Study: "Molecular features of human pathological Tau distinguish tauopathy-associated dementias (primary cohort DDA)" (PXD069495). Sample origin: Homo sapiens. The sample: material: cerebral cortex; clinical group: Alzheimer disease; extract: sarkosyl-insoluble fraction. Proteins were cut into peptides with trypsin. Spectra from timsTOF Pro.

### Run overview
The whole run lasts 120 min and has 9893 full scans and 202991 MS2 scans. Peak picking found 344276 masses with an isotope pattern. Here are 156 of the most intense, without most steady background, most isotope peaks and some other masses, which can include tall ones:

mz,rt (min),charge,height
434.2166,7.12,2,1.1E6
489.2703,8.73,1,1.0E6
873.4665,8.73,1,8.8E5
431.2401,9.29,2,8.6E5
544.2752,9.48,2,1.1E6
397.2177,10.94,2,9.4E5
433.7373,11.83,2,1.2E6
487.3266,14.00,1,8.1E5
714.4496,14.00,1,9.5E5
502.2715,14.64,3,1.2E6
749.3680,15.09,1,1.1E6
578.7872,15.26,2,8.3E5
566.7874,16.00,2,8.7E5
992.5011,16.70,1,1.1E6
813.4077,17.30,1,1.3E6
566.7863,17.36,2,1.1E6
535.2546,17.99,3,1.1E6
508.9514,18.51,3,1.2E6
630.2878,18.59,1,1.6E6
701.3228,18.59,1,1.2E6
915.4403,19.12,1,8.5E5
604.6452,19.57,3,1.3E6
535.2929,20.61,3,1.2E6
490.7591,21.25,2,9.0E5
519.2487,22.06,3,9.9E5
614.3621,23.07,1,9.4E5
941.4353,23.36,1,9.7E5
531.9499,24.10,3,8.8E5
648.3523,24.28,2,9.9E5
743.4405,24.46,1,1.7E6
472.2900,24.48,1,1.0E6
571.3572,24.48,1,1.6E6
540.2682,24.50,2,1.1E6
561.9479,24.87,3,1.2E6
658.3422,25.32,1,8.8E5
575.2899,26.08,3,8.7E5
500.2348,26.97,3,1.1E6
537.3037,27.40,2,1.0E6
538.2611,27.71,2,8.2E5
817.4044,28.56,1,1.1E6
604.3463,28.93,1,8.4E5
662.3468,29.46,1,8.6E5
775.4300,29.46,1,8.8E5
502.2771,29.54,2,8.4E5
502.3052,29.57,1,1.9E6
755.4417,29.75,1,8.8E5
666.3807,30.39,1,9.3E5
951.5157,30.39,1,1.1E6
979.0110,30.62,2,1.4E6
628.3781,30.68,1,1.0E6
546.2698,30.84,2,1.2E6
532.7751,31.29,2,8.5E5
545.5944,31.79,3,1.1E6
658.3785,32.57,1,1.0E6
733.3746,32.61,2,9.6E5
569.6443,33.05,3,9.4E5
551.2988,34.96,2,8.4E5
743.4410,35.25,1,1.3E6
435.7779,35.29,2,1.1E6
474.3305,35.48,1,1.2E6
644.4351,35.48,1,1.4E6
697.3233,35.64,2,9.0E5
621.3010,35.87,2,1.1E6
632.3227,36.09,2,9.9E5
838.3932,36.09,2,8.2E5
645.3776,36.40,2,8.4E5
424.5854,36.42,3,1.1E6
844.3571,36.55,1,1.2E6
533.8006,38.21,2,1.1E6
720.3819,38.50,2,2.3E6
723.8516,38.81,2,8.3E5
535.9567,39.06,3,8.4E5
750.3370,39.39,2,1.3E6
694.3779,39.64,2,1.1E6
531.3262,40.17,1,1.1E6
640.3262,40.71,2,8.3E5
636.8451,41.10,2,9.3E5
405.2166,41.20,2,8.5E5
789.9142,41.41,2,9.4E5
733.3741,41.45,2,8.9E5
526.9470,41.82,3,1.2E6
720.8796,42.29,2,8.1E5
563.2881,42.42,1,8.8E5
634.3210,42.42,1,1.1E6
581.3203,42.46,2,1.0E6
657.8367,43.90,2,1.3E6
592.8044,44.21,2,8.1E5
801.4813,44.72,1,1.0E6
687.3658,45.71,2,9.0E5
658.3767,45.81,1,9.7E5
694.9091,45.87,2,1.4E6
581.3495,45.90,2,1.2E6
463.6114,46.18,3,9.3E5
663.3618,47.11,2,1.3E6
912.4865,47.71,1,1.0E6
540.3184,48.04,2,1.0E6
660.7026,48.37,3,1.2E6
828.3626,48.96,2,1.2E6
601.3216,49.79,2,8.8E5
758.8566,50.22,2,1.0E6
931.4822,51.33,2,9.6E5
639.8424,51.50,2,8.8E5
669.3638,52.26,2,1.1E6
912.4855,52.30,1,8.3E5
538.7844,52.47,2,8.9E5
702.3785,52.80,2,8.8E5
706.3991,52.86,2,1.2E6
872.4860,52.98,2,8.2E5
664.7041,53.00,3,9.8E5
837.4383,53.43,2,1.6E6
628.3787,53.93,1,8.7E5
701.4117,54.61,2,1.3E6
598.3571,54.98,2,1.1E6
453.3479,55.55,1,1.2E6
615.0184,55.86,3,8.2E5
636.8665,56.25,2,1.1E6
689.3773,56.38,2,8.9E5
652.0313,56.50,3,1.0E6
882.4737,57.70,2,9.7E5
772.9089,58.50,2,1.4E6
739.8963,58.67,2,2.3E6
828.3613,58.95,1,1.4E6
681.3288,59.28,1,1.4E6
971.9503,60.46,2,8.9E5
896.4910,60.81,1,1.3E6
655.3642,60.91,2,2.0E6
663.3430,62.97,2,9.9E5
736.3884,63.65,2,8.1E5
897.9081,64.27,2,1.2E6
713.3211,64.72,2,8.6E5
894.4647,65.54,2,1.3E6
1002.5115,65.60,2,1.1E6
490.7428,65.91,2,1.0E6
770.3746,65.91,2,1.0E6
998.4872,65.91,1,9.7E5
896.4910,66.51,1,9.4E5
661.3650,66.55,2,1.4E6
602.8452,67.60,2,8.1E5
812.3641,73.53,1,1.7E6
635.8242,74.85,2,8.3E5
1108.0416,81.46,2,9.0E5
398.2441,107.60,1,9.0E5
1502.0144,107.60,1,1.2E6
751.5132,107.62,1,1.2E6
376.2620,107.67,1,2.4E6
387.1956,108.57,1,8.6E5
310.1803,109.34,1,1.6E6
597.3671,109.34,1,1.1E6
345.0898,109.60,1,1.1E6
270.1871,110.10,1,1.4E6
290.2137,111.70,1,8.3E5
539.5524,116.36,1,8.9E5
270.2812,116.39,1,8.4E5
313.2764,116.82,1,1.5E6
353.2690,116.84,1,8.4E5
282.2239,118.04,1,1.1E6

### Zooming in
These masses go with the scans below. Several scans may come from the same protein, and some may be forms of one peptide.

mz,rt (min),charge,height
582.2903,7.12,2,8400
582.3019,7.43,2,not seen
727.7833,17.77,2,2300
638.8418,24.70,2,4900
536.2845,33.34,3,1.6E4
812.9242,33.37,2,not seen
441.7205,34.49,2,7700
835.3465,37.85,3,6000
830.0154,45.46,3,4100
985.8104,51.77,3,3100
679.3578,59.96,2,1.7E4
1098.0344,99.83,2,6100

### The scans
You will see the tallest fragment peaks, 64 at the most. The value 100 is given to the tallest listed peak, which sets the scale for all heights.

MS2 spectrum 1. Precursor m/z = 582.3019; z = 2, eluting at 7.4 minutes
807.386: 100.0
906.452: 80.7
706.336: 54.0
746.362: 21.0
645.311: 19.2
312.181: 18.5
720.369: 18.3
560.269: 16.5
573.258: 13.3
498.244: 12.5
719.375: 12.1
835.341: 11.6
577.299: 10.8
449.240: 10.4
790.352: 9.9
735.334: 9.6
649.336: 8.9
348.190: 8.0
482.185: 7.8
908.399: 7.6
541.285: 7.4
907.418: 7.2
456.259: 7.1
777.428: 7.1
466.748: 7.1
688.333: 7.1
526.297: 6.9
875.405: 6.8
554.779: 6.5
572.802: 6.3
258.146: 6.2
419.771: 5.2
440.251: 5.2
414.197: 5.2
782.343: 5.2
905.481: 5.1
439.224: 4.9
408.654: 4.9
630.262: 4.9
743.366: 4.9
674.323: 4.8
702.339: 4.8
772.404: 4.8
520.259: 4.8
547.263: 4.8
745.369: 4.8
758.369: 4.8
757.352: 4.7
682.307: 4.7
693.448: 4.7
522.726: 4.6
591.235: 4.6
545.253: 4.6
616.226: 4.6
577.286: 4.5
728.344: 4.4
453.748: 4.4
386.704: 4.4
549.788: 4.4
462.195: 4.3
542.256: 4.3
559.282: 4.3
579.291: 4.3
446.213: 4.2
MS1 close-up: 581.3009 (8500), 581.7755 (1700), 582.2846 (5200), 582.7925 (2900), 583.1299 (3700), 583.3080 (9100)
Sequences that fit:
1. SGIVTEQTNSK (almost certain, 99%)
Source protein: DmX-like protein 2 (DMXL2, Q8TDJ6)
Matched peaks: 258.146 -> b3, 348.190 -> y3, 440.251 -> b5-H2O, 449.240 -> y4, 559.282 -> y5-H2O, 560.269 -> y5-NH3, 577.299 -> y5, 688.333 -> y6-H2O, 706.336 -> y6, 790.352 -> y7-NH3, 807.386 -> y7, 906.452 -> y8

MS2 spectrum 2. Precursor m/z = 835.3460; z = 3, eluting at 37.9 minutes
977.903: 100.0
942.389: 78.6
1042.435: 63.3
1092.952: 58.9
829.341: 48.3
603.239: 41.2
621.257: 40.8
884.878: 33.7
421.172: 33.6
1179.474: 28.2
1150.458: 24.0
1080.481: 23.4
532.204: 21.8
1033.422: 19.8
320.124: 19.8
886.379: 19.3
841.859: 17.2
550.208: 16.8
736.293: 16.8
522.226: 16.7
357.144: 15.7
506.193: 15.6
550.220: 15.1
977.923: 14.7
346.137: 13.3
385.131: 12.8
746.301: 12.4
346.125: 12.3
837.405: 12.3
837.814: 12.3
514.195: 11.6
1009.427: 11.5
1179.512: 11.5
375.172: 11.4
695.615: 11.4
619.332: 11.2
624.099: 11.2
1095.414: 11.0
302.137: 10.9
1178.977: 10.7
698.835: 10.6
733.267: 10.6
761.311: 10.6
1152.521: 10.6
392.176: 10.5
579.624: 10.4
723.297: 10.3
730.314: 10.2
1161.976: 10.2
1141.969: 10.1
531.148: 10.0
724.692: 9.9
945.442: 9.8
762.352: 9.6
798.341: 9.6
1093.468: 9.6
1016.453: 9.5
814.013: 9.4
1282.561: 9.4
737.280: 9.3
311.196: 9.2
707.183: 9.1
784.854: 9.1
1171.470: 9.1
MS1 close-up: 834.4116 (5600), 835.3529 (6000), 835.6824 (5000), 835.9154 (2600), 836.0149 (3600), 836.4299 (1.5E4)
Sequences that fit:
1. FGDTEADSSNAEEAAM[+15.9949]QDHSTFK (almost certain, 99%)
Source protein: DmX-like protein 2 (DMXL2, Q8TDJ6)
Matched peaks: 302.137 -> int. TEA, 320.124 -> b3, 346.125 -> int. DTE, 421.172 -> b4, 532.204 -> b5-H2O, 550.220 -> b5, 603.239 -> b6-H2O, 621.257 -> b6, 736.293 -> b7, 814.013 -> precursor-CH4SO³⁺, 829.341 -> precursor-H2O³⁺, 884.878 -> y16²⁺, 942.389 -> y17²⁺, 945.442 -> y8-CH4SO, 977.903 -> y18²⁺, 1009.427 -> y8, 1033.422 -> y19-H2O²⁺, 1042.435 -> y19²⁺, 1080.481 -> y9, 1092.952 -> y20²⁺, 1095.414 -> b11, 1141.969 -> y21-NH3²⁺, 1150.458 -> y21²⁺, 1178.977 -> y22²⁺, 1179.474 -> b22²⁺

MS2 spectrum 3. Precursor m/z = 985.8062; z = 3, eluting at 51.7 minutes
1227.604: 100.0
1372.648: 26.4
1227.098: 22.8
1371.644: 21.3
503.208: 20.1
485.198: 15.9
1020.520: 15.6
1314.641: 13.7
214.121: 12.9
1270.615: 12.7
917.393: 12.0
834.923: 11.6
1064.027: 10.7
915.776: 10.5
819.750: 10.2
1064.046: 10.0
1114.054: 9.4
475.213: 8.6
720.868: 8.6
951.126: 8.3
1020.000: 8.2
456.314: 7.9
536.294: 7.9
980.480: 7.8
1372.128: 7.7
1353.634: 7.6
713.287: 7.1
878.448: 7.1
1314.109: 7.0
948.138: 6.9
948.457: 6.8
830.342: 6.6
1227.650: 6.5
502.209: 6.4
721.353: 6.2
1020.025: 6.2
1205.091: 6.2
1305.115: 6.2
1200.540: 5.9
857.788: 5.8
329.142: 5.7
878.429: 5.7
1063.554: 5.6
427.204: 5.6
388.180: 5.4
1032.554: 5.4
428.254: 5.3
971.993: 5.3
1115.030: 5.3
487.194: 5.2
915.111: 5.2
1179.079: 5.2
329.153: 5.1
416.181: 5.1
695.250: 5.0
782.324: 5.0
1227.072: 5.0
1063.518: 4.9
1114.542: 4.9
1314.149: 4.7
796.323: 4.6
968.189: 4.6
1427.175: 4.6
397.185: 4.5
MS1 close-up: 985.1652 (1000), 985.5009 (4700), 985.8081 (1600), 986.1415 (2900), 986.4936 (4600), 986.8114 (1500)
Sequences that fit:
1. NVDSSPETSPSVSPMPHSSSIANLQTASK (highly likely, 90%)
Source protein: DmX-like protein 2 (DMXL2, Q8TDJ6)
Matched peaks: 214.121 -> b2, 329.142 -> b3, 388.180 -> a4, 416.181 -> b4, 475.213 -> a5, 485.198 -> b5-H2O, 503.208 -> b5, 720.868 -> y14²⁺, 830.342 -> b8, 834.923 -> y16²⁺, 878.429 -> y17²⁺, 917.393 -> b9, 1020.025 -> y20²⁺, 1032.554 -> y10, 1063.518 -> y21²⁺, 1064.027 -> y21²⁺ 13C, 1114.054 -> y22²⁺, 1200.540 -> b12, 1227.098 -> y24²⁺, 1270.615 -> y25²⁺, 1305.115 -> y26-H2O²⁺, 1314.149 -> y26²⁺, 1314.641 -> y26²⁺ 13C, 1371.644 -> y27²⁺

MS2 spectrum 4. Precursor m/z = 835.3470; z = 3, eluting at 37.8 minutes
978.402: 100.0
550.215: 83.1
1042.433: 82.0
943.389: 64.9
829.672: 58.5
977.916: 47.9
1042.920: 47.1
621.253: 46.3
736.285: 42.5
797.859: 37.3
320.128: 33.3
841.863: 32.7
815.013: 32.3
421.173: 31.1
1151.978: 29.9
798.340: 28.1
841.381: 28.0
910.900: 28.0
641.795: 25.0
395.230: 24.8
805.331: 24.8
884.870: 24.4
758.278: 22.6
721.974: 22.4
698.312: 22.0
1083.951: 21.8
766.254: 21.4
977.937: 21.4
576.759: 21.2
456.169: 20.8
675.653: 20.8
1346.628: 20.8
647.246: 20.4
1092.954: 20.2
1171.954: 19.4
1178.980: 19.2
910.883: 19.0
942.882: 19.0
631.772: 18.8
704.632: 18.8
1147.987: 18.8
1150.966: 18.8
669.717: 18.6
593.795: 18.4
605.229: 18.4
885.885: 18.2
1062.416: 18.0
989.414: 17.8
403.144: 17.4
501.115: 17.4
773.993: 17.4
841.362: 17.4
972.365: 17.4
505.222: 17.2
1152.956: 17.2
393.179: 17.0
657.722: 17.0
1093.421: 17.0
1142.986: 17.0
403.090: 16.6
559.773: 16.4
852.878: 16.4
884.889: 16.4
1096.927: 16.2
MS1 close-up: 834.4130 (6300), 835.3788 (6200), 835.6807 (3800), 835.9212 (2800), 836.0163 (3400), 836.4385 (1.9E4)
Same precursor as scan 2 and at about the same time. Recurring here: that scan's b5, b6, b7, y16²⁺, y18²⁺, y19²⁺, y20²⁺ and y22²⁺.
Sequences that fit:
1. FGDTEADSSNAEEAAM[+15.9949]QDHSTFK (highly likely, 90%)
Source protein: DmX-like protein 2 (DMXL2, Q8TDJ6)
Matched peaks: 320.128 -> b3, 393.179 -> a4, 395.230 -> y3, 403.144 -> int. GDTE, 421.173 -> b4, 505.222 -> y8²⁺, 550.215 -> b5, 621.253 -> b6, 631.772 -> y11-H2O²⁺, 736.285 -> b7, 829.672 -> precursor-NH3³⁺, 841.362 -> y15²⁺, 841.863 -> y15²⁺ 13C, 852.878 -> y16-CH4SO²⁺, 884.870 -> y16²⁺, 977.916 -> y18²⁺, 1042.433 -> y19²⁺, 1083.951 -> y20-H2O²⁺, 1092.954 -> y20²⁺, 1096.927 -> b21-H2O²⁺, 1178.980 -> y22²⁺

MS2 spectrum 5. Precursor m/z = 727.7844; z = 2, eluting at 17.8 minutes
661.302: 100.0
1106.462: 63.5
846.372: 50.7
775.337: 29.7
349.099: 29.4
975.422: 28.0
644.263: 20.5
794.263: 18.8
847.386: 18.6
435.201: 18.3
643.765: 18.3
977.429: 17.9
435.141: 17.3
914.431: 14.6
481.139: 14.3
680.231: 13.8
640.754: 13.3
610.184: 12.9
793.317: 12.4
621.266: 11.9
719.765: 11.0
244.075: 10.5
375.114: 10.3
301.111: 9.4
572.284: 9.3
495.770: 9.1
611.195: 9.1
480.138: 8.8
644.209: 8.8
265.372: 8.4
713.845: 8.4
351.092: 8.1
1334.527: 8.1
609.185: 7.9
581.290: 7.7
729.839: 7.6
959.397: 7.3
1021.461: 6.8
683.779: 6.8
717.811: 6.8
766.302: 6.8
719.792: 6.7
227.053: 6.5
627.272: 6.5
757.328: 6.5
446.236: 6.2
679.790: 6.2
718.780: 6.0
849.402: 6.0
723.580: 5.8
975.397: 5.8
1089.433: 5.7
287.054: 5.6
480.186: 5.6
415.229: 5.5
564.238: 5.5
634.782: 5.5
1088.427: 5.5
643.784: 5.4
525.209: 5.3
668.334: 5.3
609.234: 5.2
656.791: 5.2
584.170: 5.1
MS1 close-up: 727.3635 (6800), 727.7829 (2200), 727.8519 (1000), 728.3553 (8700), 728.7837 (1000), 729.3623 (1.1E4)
Sequences that fit:
1. C[+71.0371]C[+71.0371]MEANPEC[+71.0371]NK (almost certain, 99%)
Source protein: DmX-like protein 2 (DMXL2, Q8TDJ6)
Matched peaks: 349.099 -> b2, 435.201 -> y3, 480.138 -> b3, 564.238 -> y4, 609.185 -> b4, 640.754 -> y10²⁺, 644.263 -> y5-NH3, 661.302 -> y5, 680.231 -> b5, 718.780 -> precursor-H2O²⁺, 757.328 -> y6-H2O, 775.337 -> y6, 794.263 -> b6, 846.372 -> y7, 975.422 -> y8, 1089.433 -> y9-NH3, 1106.462 -> y9

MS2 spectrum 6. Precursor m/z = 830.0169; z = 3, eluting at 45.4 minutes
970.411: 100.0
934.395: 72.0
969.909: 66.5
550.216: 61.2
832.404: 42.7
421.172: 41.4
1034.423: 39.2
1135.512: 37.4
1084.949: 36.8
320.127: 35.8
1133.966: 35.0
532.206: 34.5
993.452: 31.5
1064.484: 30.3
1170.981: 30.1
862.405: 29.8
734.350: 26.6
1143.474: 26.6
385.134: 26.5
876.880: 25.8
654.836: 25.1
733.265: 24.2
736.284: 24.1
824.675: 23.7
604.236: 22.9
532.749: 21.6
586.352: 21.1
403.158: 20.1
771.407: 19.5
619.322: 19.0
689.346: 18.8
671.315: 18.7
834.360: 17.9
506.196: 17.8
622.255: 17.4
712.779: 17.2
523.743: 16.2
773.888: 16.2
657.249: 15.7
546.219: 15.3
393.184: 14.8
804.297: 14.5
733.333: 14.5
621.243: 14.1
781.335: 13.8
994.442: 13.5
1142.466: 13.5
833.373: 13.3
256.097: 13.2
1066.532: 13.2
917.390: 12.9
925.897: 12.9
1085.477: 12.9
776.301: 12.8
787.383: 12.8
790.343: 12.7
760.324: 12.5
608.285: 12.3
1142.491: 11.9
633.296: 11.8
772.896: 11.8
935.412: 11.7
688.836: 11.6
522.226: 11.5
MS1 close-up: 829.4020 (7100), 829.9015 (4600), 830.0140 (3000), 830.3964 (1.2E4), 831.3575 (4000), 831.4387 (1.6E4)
Compared with scan 2, the neutral mass is about 15.99 Da lighter. Recurring here: scan 2's b3, b4, b5, b6 and b7. Shifted by that mass, divided by the ion's charge: scan 2's y8 to 993.452, y9 to 1064.484, y16²⁺ to 876.880, y17²⁺ to 934.395, y18²⁺ to 969.909.
Sequences that fit:
1. FGDTEADSSNAEEAAMQDHSTFK (almost certain, 99%)
Source protein: DmX-like protein 2 (DMXL2, Q8TDJ6)
Matched peaks: 320.127 -> b3, 403.158 -> b4-H2O, 421.172 -> b4, 523.743 -> y9-H2O²⁺, 532.206 -> b5-H2O, 532.749 -> y9²⁺, 550.216 -> b5, 619.322 -> y5, 621.243 -> b6, 734.350 -> y6, 736.284 -> b7, 781.335 -> y14-NH3²⁺, 833.373 -> y15²⁺, 862.405 -> y7, 876.880 -> y16²⁺, 925.897 -> y17-NH3²⁺, 934.395 -> y17²⁺, 969.909 -> y18²⁺, 970.411 -> y18²⁺ 13C, 993.452 -> y8, 1034.423 -> y19²⁺, 1064.484 -> y9, 1084.949 -> y20²⁺, 1133.966 -> y21-NH3²⁺, 1135.512 -> y10, 1142.466 -> y21²⁺, 1170.981 -> y22²⁺

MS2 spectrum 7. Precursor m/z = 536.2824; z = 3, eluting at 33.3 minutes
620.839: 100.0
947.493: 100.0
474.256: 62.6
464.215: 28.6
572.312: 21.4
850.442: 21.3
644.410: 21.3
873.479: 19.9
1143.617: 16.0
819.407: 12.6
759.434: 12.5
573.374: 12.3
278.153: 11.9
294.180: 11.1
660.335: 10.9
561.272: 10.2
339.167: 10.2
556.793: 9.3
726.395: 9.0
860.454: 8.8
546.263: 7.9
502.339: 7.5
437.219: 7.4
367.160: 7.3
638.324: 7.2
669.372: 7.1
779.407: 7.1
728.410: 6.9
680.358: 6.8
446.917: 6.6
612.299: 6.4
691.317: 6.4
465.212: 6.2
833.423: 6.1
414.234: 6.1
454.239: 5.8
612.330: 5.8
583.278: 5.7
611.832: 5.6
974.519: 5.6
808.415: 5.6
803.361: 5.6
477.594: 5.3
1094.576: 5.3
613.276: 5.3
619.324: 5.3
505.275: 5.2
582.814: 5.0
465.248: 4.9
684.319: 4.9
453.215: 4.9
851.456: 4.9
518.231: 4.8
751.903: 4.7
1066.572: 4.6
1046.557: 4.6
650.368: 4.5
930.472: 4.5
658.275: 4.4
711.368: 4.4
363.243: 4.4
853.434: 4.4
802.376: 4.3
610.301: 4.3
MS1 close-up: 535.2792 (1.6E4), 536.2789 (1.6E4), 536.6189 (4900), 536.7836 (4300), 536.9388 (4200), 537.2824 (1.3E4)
Sequences that fit:
1. DAT[-18.0106]PPPVPAERPSYK (about even, 55%)
2. D[-18.0106]ATPPPVPAERPSYK (less likely, 35%)
Source protein: DmX-like protein 2 (DMXL2, Q8TDJ6)
Matched peaks for the leading candidate: 278.153 -> int. T[-18.0106]PP, 294.180 -> int. PPV, 339.167 -> a4, 367.160 -> b4, 454.239 -> int. PAER, 464.215 -> b5, 465.248 -> y8-H2O²⁺, 474.256 -> y8²⁺, 561.272 -> b6, 572.312 -> y10²⁺, 611.832 -> y11-H2O²⁺, 612.330 -> y11-NH3²⁺, 620.839 -> y11²⁺, 638.324 -> int. PAERPS, 650.368 -> y5, 660.335 -> b7, 669.372 -> y12²⁺, 779.407 -> y6, 833.423 -> y7-NH3, 850.442 -> y7, 930.472 -> y8-NH3, 947.493 -> y8, 1046.557 -> y9, 1143.617 -> y10

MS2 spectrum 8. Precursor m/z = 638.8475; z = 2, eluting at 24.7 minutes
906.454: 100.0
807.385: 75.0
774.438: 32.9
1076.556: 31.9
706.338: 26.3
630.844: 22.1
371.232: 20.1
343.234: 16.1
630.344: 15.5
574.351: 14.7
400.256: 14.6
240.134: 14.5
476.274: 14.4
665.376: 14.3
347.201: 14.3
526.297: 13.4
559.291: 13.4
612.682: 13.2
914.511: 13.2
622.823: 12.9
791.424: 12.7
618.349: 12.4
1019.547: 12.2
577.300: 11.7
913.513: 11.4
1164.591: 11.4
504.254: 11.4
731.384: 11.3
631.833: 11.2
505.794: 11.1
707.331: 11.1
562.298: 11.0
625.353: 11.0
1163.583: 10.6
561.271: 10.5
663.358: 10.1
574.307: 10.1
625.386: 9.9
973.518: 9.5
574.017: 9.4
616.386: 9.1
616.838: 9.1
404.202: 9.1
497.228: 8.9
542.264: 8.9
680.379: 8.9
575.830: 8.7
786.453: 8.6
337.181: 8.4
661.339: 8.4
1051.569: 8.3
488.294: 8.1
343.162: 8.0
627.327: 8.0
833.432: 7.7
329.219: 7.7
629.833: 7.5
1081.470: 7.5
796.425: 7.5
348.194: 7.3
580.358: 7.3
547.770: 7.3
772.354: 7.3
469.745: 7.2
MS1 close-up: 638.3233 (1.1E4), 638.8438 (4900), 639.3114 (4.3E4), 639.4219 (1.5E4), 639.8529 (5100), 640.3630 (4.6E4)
Against scan 1, this peptide measures about 113.09 Da heavier. Shared peaks include that scan's y3, y5, y6, y7 and y8. Moved by the same mass: that scan's b3 to 371.232 (b4 here).
Sequences that fit:
1. LSGIVTEQTNSK (almost certain, 99%)
Source protein: DmX-like protein 2 (DMXL2, Q8TDJ6)
Matched peaks: 240.134 -> b3-H2O, 343.234 -> a4, 348.194 -> y3, 371.232 -> b4, 404.202 -> y7²⁺, 559.291 -> y5-H2O, 577.300 -> y5, 629.833 -> precursor-H2O²⁺, 706.338 -> y6, 807.385 -> y7, 906.454 -> y8, 1019.547 -> y9, 1076.556 -> y10, 1163.583 -> y11, 1164.591 -> y11 13C

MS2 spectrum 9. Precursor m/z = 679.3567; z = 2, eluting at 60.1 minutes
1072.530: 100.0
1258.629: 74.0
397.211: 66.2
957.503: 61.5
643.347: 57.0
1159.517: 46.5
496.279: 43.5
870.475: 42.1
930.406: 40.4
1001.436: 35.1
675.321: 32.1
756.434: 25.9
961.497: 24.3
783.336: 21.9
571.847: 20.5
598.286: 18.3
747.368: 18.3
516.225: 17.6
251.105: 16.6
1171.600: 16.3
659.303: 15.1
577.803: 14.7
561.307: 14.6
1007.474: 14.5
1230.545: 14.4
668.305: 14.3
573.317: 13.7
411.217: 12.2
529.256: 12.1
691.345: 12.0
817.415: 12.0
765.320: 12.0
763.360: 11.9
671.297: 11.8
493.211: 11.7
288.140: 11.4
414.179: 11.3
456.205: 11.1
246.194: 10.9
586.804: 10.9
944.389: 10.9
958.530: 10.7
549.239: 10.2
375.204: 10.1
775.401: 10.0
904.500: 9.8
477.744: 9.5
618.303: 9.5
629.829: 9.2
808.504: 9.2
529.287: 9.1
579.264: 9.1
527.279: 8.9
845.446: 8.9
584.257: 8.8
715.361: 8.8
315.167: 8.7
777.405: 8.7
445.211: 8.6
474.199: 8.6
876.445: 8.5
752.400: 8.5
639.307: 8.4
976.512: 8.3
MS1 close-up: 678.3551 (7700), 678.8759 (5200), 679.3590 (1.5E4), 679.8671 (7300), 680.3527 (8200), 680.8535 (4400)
Sequences that fit:
1. VSVDSNLFVYSK (almost certain, 99%)
Source protein: DmX-like protein 2 (DMXL2, Q8TDJ6)
Matched peaks: 251.105 -> int. YS, 315.167 -> int. SNL, 375.204 -> int. NLF, 397.211 -> y3, 496.279 -> y4, 584.257 -> b6-H2O, 629.829 -> y11²⁺, 643.347 -> y5, 715.361 -> b7, 756.434 -> y6, 870.475 -> y7, 957.503 -> y8, 961.497 -> b9, 1072.530 -> y9, 1171.600 -> y10, 1258.629 -> y11

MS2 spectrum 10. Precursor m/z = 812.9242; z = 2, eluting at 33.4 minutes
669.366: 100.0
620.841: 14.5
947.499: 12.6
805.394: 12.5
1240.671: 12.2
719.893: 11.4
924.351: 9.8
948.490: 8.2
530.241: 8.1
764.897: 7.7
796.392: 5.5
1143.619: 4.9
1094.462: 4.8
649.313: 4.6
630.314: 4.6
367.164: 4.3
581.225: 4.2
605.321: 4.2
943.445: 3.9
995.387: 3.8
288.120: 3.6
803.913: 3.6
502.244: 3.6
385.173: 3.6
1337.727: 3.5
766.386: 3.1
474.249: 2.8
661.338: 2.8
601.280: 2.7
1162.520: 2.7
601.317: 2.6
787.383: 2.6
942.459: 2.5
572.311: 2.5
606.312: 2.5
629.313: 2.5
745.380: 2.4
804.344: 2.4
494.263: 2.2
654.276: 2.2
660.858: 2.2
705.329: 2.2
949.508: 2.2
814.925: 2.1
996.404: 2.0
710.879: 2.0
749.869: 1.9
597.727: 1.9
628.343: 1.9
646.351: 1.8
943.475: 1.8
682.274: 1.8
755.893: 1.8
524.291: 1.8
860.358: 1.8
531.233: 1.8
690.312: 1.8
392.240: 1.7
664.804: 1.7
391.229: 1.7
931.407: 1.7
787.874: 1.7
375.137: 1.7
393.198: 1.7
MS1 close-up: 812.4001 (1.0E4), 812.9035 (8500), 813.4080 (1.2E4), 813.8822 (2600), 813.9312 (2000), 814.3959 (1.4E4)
Sequences that fit:
1. DATPPPVPAERPSYK (highly likely, 90%)
Source protein: DmX-like protein 2 (DMXL2, Q8TDJ6)
Matched peaks: 288.120 -> b3, 367.164 -> b4-H2O, 385.173 -> b4, 474.249 -> y8²⁺, 494.263 -> y4, 572.311 -> y10²⁺, 606.312 -> b12-NH3²⁺, 620.841 -> y11²⁺, 660.858 -> y12-NH3²⁺, 669.366 -> y12²⁺, 710.879 -> y13-H2O²⁺, 719.893 -> y13²⁺, 803.913 -> precursor-H2O²⁺, 947.499 -> y8, 1143.619 -> y10, 1240.671 -> y11, 1337.727 -> y12

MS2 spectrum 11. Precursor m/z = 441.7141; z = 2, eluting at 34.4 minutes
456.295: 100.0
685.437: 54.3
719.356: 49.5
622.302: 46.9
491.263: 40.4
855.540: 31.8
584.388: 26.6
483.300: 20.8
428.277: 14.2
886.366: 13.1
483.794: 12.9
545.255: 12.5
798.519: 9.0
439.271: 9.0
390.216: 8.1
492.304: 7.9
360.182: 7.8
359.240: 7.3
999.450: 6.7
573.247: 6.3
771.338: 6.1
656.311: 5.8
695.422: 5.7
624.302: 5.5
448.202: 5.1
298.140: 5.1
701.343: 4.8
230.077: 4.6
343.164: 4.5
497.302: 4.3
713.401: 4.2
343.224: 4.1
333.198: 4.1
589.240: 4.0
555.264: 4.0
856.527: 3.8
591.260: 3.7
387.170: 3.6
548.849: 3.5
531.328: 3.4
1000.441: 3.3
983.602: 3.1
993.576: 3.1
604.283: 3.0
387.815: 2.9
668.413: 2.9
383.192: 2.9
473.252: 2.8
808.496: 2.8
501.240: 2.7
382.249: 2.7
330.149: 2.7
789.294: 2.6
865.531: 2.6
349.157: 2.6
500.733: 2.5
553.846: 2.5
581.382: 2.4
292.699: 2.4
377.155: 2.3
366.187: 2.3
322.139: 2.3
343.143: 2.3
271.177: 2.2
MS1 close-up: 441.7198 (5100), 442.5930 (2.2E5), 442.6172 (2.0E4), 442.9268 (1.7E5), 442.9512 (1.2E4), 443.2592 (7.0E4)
Sequences that fit:
1. YPMTGWK (almost certain, 99%)
Source protein: DmX-like protein 2 (DMXL2, Q8TDJ6)
Matched peaks: 330.149 -> int. PMT, 360.182 -> y6²⁺, 387.170 -> int. PMTG, 390.216 -> y3, 473.252 -> y4-H2O, 491.263 -> y4, 573.247 -> int. PMTGW, 622.302 -> y5, 701.343 -> y6-H2O, 719.356 -> y6

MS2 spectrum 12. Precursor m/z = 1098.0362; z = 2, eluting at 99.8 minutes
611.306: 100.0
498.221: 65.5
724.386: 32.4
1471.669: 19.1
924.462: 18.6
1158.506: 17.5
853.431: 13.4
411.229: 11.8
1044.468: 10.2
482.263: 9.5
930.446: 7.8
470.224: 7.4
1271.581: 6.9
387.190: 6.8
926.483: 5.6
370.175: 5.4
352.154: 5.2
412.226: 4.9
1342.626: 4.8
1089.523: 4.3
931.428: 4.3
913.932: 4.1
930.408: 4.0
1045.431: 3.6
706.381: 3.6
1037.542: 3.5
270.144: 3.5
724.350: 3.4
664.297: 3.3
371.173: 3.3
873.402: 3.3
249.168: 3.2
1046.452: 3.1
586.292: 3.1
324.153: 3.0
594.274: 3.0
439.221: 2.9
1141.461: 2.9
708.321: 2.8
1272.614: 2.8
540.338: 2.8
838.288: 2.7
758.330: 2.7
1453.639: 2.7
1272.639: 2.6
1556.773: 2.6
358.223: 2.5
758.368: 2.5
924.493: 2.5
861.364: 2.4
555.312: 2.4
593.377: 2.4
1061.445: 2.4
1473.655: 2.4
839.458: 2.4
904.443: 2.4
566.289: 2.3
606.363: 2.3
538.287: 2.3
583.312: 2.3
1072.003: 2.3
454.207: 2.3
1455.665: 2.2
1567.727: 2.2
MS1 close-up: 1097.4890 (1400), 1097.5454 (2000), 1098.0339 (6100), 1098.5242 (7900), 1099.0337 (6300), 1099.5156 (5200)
Sequences that fit: none found

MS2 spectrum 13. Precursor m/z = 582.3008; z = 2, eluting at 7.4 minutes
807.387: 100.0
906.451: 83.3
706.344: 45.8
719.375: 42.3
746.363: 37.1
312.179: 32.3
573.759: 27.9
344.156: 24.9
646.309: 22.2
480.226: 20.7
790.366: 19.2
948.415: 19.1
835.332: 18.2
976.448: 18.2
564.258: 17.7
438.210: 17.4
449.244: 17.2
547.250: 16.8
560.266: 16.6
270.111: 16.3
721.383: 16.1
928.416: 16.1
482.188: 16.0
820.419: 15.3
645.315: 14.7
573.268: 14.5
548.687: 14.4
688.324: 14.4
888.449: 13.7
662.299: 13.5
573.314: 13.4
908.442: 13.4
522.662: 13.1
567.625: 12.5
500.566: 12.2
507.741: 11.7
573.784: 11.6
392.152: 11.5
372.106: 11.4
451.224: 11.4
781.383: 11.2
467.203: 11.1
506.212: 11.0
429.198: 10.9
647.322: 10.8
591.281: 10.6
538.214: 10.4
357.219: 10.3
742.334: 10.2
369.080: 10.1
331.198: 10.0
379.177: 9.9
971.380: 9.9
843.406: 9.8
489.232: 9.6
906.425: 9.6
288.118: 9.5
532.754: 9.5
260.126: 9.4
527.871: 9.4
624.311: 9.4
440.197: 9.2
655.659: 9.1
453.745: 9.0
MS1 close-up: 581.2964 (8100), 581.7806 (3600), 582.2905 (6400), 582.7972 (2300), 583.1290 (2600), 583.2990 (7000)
Same precursor as scan 1 and at about the same time. Recurring here: that scan's y4, y6, y7 and y8.
Sequences that fit:
1. SGIVTEQTNSK (more likely than not, 80%)
2. anything else (less likely, 20%)
Source protein: DmX-like protein 2 (DMXL2, Q8TDJ6), if the peptide is right
Matched peaks: 357.219 -> b4, 449.244 -> y4, 560.266 -> y5-NH3, 573.784 -> precursor-NH3²⁺, 688.324 -> y6-H2O, 706.344 -> y6, 790.366 -> y7-NH3, 807.387 -> y7, 888.449 -> y8-H2O, 906.451 -> y8

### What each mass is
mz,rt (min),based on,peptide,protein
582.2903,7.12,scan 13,SGIVTEQTNSK (uncertain),"DMXL2, if the peptide is right"
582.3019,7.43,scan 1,SGIVTEQTNSK,DMXL2
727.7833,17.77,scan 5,C[+71.0371]C[+71.0371]MEANPEC[+71.0371]NK,DMXL2
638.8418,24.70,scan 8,LSGIVTEQTNSK,DMXL2
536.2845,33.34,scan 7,DAT[-18.0106]PPPVPAERPSYK (site uncertain),DMXL2
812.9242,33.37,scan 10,DATPPPVPAERPSYK,DMXL2
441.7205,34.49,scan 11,YPMTGWK,DMXL2
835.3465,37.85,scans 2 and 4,FGDTEADSSNAEEAAM[+15.9949]QDHSTFK,DMXL2
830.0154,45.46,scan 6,FGDTEADSSNAEEAAMQDHSTFK,DMXL2
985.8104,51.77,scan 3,NVDSSPETSPSVSPMPHSSSIANLQTASK,DMXL2
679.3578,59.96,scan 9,VSVDSNLFVYSK,DMXL2
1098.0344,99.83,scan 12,unknown,-

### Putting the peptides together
- Scans 1, 2, 3, 4, 5, 6, 7, 8, 9, 10 and 11: 8 peptides of DmX-like protein 2 (DMXL2, Q8TDJ6). These scans cover residues 198-204, 941-969, 1029-1039, 1139-1150, 1197-1208, 1280-1302 and 2432-2446 of its 3036 residues. Scan 13 may belong here too.